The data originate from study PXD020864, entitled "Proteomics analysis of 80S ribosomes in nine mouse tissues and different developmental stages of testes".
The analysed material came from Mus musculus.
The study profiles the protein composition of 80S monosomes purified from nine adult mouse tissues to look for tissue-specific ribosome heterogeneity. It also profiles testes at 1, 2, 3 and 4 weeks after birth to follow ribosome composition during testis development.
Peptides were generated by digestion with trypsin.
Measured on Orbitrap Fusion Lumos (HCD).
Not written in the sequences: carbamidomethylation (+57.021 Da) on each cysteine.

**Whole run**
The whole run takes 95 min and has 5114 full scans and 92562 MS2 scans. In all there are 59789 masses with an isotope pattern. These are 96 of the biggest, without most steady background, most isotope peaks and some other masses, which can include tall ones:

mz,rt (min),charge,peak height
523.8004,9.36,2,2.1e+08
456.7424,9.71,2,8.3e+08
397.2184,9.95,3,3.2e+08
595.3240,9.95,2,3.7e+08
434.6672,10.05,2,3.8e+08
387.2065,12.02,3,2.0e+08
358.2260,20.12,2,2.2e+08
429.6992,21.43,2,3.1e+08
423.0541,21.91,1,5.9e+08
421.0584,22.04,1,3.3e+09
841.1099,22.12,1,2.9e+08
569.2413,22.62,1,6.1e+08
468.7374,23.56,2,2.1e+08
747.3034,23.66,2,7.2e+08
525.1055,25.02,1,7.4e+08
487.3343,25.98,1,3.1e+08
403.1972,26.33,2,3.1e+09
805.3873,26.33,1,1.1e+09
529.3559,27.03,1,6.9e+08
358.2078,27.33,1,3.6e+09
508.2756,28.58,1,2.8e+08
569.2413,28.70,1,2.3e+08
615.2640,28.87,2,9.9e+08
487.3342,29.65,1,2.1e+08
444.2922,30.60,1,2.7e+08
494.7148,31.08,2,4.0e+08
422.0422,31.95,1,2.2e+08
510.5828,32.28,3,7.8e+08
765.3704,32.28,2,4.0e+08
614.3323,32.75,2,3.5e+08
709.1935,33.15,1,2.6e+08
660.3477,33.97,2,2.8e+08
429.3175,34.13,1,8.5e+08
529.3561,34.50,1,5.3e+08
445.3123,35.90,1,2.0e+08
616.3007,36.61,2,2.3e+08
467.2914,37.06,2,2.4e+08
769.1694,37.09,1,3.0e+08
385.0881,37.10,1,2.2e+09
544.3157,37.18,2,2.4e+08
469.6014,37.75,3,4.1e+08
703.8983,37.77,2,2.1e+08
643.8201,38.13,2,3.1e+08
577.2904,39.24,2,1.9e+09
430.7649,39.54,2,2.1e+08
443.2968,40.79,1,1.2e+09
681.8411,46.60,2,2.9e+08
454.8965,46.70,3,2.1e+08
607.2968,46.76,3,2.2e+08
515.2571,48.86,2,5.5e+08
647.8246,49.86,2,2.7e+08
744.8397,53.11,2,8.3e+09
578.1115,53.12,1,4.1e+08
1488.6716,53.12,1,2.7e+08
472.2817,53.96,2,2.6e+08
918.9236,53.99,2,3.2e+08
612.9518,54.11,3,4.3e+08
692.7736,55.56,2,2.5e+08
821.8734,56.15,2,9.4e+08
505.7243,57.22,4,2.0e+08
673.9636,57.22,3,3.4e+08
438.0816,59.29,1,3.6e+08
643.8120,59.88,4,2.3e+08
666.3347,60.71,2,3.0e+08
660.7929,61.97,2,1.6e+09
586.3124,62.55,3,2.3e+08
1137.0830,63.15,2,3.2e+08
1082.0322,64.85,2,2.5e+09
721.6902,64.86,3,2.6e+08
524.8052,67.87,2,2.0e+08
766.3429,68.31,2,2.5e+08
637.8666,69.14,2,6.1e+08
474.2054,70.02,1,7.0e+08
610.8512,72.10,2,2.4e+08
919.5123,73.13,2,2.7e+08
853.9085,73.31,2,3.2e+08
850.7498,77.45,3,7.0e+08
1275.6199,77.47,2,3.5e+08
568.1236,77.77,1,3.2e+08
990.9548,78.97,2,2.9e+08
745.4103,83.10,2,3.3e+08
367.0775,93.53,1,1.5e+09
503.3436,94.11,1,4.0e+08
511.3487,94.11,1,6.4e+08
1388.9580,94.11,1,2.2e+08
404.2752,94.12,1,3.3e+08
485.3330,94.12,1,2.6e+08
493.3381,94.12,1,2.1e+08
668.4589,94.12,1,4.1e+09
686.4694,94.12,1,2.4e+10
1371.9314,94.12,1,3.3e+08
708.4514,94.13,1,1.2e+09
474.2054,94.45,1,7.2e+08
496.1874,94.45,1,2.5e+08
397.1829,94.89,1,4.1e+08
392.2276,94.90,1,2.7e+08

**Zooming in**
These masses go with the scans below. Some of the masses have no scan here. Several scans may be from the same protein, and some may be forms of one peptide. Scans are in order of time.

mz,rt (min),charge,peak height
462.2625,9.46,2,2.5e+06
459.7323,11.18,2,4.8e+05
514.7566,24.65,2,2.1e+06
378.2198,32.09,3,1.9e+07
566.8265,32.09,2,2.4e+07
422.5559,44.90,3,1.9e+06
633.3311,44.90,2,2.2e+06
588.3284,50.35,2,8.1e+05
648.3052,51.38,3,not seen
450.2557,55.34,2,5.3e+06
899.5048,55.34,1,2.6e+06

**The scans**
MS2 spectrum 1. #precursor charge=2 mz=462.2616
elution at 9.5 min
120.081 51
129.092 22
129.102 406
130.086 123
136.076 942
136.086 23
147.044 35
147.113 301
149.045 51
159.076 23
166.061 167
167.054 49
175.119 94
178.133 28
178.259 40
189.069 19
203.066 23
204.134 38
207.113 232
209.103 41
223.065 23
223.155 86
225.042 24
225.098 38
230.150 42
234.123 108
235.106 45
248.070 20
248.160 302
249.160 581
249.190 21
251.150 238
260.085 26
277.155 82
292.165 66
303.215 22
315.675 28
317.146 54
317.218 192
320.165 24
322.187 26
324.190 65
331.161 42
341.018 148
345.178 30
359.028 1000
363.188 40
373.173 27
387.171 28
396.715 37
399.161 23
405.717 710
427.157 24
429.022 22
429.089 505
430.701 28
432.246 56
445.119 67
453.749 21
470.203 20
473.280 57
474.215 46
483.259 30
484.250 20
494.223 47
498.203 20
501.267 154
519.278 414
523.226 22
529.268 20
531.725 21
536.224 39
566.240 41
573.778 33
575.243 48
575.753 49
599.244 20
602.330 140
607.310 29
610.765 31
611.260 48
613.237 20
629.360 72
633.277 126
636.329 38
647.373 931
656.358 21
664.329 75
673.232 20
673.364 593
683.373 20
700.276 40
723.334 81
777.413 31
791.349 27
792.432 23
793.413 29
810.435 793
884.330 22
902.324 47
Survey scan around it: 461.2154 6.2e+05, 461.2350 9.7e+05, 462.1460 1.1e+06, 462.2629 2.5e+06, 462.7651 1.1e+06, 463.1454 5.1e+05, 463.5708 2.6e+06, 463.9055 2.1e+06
First choice: IYKSDGIK
Reliability: 0.99
Source protein: ADP/ATP translocase 2 (Slc25a5, P51881)
Fragment ions:
129.102: y1-H2O+
130.086: y1-NH3+
136.076: immonium Y
147.113: y1+
203.066: internal-SD
249.160: a2+
260.085: internal-SDG
277.155: b2+
292.165: internal-YK
315.675: y6-NH3++
317.218: y3+
324.190: y6++
331.161: internal-KSD
373.173: internal-SDGI
396.715: y7-H2O++
405.717: y7++
432.246: y4+
453.749: prec-NH3++
494.223: internal-YKSD
501.267: y5-H2O+
519.278: y5+
607.310: b5+
629.360: y6-H2O+
647.373: y6+
664.329: b6+
777.413: b7+
792.432: y7-H2O+
793.413: y7-NH3+
810.435: y7+

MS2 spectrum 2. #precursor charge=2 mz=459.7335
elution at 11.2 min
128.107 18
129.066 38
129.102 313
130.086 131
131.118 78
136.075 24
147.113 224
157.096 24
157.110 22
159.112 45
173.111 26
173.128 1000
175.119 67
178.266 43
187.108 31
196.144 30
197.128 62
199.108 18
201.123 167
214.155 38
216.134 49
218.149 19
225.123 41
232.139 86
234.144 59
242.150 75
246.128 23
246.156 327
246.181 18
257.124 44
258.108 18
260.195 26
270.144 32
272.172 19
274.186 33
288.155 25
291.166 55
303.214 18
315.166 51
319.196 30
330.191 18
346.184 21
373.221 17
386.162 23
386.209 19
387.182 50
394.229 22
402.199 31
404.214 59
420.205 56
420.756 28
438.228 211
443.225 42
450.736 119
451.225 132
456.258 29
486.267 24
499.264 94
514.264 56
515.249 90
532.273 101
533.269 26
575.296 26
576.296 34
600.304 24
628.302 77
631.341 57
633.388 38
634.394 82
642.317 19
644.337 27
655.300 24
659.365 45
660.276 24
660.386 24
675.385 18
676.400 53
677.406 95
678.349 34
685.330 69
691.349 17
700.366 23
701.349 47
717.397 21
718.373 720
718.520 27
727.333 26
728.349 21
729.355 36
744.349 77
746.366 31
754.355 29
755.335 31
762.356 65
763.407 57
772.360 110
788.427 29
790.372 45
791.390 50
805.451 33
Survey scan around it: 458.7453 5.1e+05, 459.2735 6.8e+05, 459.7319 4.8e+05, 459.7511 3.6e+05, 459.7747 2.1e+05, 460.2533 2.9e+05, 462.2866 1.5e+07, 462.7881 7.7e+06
First choice: (carb)-IARDEGSK
Reliability: 0.80
Source protein: ADP/ATP translocase 2 (Slc25a5, P51881), if the peptide is right
Fragment ions:
129.102: a1+
130.086: y1-NH3+
147.113: y1+
157.096: b1+
216.134: y2-H2O+
234.144: y2+
291.166: y3+
402.199: y4-H2O+
420.205: y4+
450.736: prec-H2O++
451.225: prec-NH3++
499.264: b4+
628.302: b5+
685.330: b6+
691.349: y6+
744.349: y7-H2O+
754.355: b7-H2O+
755.335: b7-NH3+
772.360: b7+

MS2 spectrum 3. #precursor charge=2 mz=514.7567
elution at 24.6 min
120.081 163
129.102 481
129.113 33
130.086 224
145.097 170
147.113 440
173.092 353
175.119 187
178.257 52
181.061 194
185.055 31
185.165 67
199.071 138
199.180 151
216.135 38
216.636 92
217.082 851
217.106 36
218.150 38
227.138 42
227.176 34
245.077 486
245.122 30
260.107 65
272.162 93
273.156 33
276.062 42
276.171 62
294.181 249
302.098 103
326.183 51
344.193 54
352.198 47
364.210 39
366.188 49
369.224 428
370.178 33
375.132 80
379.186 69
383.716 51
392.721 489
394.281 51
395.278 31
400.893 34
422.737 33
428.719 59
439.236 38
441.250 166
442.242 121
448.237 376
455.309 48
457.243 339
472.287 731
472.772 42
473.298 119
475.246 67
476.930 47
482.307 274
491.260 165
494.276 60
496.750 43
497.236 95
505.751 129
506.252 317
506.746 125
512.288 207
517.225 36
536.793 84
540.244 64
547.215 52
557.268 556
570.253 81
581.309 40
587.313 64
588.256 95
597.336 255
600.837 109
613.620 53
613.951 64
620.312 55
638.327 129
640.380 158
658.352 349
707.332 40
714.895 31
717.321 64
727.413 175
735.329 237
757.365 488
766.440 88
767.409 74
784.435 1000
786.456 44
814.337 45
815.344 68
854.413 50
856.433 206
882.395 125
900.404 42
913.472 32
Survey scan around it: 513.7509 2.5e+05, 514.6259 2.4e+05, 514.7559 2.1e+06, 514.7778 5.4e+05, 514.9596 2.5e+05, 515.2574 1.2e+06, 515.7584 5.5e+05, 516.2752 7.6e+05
First choice: DEGSKAFFK
Reliability: 0.99
Source protein: ADP/ATP translocase 2 (Slc25a5, P51881)
Fragment ions:
120.081: immonium F
129.102: y1-H2O+
130.086: y1-NH3+
147.113: y1+
216.135: internal-SK
217.082: a2+
245.077: b2+
273.156: internal-GSK
276.171: y2-H2O+
294.181: y2+
302.098: b3+
344.193: internal-GSKA
364.210: y6++
383.716: y7-H2O++
392.721: y7++
441.250: y3+
448.237: y8-H2O++
457.243: y8++
494.276: y4-H2O+
505.751: prec-H2O++
512.288: y4+
517.225: b5+
570.253: b6-H2O+
588.256: b6+
640.380: y5+
707.332: a7+
717.321: b7-H2O+
727.413: y6+
735.329: b7+
767.409: y7-NH3+
784.435: y7+
882.395: b8+
913.472: y8+
Likely interfering peptide: TAVCDIPPR, 2+, precursor 514.76. Ions: b2+ 173.092, y1+ 175.119, b3+ 272.162, y3+ 369.224, y4+ 482.307, b5+ 547.215, y5+ 597.336, y6+ 757.365, y7+ 856.433

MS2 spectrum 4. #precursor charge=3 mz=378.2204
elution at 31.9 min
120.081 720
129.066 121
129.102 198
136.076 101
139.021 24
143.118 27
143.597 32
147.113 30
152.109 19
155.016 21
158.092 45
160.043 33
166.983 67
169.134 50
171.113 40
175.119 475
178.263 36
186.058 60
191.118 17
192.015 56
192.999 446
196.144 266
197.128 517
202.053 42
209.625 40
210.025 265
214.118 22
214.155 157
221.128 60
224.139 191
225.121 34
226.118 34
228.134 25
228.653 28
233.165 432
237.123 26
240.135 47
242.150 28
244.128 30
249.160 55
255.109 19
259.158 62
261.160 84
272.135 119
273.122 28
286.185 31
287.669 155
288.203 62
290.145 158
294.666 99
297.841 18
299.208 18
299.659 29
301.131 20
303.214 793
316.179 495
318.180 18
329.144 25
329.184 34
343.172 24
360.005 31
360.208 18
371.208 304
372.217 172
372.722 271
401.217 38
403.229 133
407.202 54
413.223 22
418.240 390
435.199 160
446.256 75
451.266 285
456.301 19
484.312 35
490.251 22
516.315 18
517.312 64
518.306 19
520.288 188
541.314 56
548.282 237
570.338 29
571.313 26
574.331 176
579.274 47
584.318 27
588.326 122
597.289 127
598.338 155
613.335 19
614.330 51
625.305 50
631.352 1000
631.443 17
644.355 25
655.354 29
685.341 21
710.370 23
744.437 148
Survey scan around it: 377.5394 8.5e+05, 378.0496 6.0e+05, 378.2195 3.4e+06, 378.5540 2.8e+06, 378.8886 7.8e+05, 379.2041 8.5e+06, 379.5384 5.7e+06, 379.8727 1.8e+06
First choice: QIFLGGVDKR
Reliability: 0.99
Source protein: ADP/ATP translocase 2 (Slc25a5, P51881)
Fragment ions:
120.081: immonium F
143.118: internal-LG-CO
143.597: y2-NH3++
152.109: y2++
158.092: y1-NH3+
171.113: internal-LG
175.119: y1+
209.625: y3++
214.118: internal-GGV
214.155: a2+
224.139: b2-H2O+
225.121: b2-NH3+
228.134: internal-LGG
233.165: internal-IF-CO
242.150: b2+
244.128: internal-DK
259.158: y4++
261.160: internal-IF
286.185: y2-NH3+
287.669: y5++
297.841: y8+++
303.214: y2+
316.179: y6++
318.180: internal-FLG
329.144: internal-GGVD
371.208: b3-H2O+
372.217: prec-H2O+++
372.722: y7++
401.217: y3-NH3+
418.240: y3+
446.256: y8++
517.312: y4+
541.314: b5-H2O+
574.331: y5+
598.338: b6-H2O+
614.330: y6-NH3+
631.352: y6+
744.437: y7+
Likely interfering peptide: RDYLHYIR, 3+, precursor 379.20. Ions: b2+ 272.135, y2+ 288.203, b3+ 435.199, y3+ 451.266, b4+ 548.282, y4+ 588.326, b5+ 685.341

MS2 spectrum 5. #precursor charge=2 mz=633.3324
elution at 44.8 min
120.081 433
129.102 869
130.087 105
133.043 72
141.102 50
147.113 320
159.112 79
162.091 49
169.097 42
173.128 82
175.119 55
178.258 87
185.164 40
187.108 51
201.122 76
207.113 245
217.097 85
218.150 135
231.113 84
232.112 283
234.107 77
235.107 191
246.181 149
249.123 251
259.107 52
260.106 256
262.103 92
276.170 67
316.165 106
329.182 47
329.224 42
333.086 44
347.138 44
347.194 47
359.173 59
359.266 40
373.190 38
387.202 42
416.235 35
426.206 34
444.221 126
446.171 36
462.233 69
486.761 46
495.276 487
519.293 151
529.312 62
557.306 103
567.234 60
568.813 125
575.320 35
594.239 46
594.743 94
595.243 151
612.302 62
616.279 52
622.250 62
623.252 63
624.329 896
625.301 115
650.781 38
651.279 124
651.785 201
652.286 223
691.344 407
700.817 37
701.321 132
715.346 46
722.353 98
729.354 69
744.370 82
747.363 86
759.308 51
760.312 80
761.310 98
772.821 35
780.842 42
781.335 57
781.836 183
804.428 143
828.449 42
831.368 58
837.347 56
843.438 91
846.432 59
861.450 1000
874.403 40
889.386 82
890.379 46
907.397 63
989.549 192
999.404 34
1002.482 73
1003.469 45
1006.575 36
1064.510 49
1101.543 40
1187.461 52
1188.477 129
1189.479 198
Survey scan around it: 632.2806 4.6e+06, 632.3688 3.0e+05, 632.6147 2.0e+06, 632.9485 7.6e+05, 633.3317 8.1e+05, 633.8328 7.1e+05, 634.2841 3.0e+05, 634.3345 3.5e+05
First choice: EFKGLGDCLVK
Reliability: 0.99
Source protein: ADP/ATP translocase 2 (Slc25a5, P51881)
Fragment ions:
120.081: immonium F
129.102: y1-H2O+
130.087: y1-NH3+
133.043: immonium C(cam)
147.113: y1+
246.181: y2+
249.123: a2+
259.107: b2-H2O+
276.170: internal-FK
333.086: internal-GDC
359.266: y3+
373.190: internal-CLV
387.202: b3-H2O+
444.221: b4-H2O+
446.171: internal-LGDC
462.233: b4+
486.761: y9-NH3++
495.276: y9++
519.293: y4+
557.306: b5-H2O+
568.813: y10++
575.320: b5+
624.329: prec-H2O++
691.344: y6+
729.354: b7-H2O+
747.363: b7+
804.428: y7+
843.438: y8-H2O+
861.450: y8+
889.386: b8-H2O+
890.379: b8-NH3+
907.397: b8+
989.549: y9+
1002.482: b9-H2O+
1003.469: b9-NH3+
1101.543: b10-H2O+

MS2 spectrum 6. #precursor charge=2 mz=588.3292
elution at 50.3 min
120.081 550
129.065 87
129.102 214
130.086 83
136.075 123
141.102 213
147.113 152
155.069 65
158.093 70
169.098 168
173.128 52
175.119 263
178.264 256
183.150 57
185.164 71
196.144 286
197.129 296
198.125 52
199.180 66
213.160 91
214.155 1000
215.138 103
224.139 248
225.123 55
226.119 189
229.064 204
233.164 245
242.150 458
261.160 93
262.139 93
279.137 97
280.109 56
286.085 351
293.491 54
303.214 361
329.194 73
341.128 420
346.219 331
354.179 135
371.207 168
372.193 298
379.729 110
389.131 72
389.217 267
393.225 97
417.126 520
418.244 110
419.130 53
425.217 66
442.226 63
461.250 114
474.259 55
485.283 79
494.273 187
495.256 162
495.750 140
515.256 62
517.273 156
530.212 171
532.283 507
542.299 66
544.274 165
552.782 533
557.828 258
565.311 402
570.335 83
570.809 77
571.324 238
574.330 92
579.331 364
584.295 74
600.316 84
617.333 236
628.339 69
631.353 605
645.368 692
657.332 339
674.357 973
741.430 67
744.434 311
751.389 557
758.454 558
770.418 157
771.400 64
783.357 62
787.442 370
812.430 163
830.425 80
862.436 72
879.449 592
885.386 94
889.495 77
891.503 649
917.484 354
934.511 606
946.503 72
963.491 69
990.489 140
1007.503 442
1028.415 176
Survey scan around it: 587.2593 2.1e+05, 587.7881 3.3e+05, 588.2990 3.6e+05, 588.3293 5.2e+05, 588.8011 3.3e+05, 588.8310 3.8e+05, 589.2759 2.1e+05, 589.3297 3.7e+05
Against scan 4, the neutral mass is about 43.00 Da heavier. Shared peaks include that scan's b2+ and y1+. Shifted by that mass: that scan's y2+ to 346.219, y3+ to 461.250, y5+ to 617.333, y6+ to 674.357, y7+ to 787.442.
First choice: QIFLGGVDK(carb)R
Reliability: 0.90
Source protein: ADP/ATP translocase 2 (Slc25a5, P51881)
Fragment ions:
120.081: immonium F
158.093: y1-NH3+
175.119: y1+
214.155: a2+
224.139: b2-H2O+
225.123: b2-NH3+
242.150: b2+
329.194: y2-NH3+
346.219: y2+
371.207: b3-H2O+
372.193: b3-NH3+
389.217: b3+
461.250: y3+
542.299: b5-NH3+
579.331: prec-H2O++
600.316: y5-NH3+
617.333: y5+
657.332: y6-NH3+
674.357: y6+
770.418: y7-NH3+
787.442: y7+
812.430: b8-H2O+
917.484: y8-NH3+
934.511: y8+

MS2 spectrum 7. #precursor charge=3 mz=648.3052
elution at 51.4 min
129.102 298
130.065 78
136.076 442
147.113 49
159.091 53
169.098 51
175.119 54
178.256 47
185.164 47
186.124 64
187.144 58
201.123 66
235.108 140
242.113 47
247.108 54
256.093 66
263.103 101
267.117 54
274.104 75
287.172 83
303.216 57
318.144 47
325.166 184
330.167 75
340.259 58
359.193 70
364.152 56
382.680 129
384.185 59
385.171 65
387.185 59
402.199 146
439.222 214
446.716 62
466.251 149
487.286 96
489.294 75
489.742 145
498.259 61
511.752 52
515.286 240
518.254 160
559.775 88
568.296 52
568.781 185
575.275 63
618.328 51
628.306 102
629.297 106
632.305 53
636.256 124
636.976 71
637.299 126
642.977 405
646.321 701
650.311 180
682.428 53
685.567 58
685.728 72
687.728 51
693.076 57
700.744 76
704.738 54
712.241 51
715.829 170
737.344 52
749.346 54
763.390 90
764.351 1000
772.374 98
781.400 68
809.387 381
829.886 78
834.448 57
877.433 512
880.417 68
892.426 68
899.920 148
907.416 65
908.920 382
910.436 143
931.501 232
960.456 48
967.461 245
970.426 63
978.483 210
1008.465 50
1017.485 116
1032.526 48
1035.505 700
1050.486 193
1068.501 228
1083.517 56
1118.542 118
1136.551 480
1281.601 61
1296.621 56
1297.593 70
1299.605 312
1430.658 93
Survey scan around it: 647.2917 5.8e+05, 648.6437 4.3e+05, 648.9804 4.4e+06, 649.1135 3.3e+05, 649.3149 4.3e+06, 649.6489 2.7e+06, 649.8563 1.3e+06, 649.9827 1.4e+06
First choice: KGTDIM(ox)YT(-h2o)GTLDCWRK
Reliability: 0.55
Could also be: KGTD(-h2o)IM(ox)YTGTLDCWRK, probability 0.10
The doubt is over which residue is modified.
Source protein: ADP/ATP translocase 2 (Slc25a5, P51881), if the peptide is right
Fragment ions under the best match:
129.102: y1-H2O+
136.076: immonium Y
147.113: y1+
159.091: immonium W
169.098: b2-NH3+
186.124: b2+
242.113: internal-T(-h2o)GT
256.093: internal-GTD-H2O
274.104: internal-GTD
287.172: b3+
303.216: y2+
325.166: y4++
330.167: internal-TDI
382.680: y5++
384.185: b4-H2O+
385.171: b4-NH3+
387.185: internal-GTDI
402.199: b4+
439.222: y6++
487.286: a5+
489.294: y3+
489.742: y7++
498.259: b5-NH3+
515.286: b5+
518.254: y8++
559.775: y9++
764.351: y5+
877.433: y6+
978.483: y7+
1017.485: y8-H2O+
1035.505: y8+
1118.542: y9+
1281.601: y10+

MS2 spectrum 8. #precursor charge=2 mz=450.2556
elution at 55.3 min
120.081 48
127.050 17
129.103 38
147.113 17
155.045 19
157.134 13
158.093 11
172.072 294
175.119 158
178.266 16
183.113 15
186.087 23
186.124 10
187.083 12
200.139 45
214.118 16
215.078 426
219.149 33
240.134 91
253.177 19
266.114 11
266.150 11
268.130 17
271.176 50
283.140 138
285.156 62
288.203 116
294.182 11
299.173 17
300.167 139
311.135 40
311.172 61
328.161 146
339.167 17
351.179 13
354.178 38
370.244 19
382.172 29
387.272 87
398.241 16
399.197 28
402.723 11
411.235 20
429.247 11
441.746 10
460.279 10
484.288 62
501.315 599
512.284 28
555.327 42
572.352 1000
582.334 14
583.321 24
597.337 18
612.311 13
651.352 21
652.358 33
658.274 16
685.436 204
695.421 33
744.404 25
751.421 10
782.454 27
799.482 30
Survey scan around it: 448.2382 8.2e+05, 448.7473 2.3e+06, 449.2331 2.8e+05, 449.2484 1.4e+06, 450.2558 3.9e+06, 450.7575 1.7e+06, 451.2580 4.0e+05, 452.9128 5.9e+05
First choice: (carb)-GNLANVIR
Reliability: 0.85
Source protein: ADP/ATP translocase 2 (Slc25a5, P51881) (or a close relative)
Fragment ions:
158.093: y1-NH3+
175.119: y1+
186.087: internal-AN
186.124: internal-NV-CO
187.083: a2+
214.118: internal-NV
215.078: b2+
271.176: y2-NH3+
285.156: internal-ANV
288.203: y2+
299.173: internal-NLA
300.167: a3+
311.135: b3-NH3+
328.161: b3+
370.244: y3-NH3+
382.172: b4-NH3+
387.272: y3+
398.241: internal-LANV
399.197: b4+
441.746: prec-NH3++
484.288: y4-NH3+
501.315: y4+
555.327: y5-NH3+
572.352: y5+
612.311: b6+
685.436: y6+
782.454: y7-NH3+
799.482: y7+

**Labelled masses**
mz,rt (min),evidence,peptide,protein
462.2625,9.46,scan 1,IYKSDGIK,Slc25a5
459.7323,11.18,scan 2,(carb)-IARDEGSK (uncertain),"Slc25a5, if the peptide is right"
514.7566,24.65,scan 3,DEGSKAFFK,Slc25a5
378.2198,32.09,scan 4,QIFLGGVDKR,Slc25a5
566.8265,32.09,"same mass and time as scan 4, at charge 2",QIFLGGVDKR,Slc25a5
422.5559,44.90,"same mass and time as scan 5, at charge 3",EFKGLGDCLVK,Slc25a5
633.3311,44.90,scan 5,EFKGLGDCLVK,Slc25a5
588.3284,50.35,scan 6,QIFLGGVDK(carb)R,Slc25a5
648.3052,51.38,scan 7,KGTDIM(ox)YT(-h2o)GTLDCWRK (uncertain),"Slc25a5, if the peptide is right"
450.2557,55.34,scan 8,(carb)-GNLANVIR,Slc25a5 (or a close relative)
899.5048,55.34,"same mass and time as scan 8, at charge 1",(carb)-GNLANVIR,Slc25a5 (or a close relative)

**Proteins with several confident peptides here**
- Scans 1, 3, 4, 5, 6 and 8: 5 peptides of ADP/ATP translocase 2 (Slc25a5, P51881). These scans cover residues 73-80, 97-106, 153-171 and 264-272 of its 298 residues. 1 of the peptides could also come from a close relative. Scans 2 and 7 may belong here too.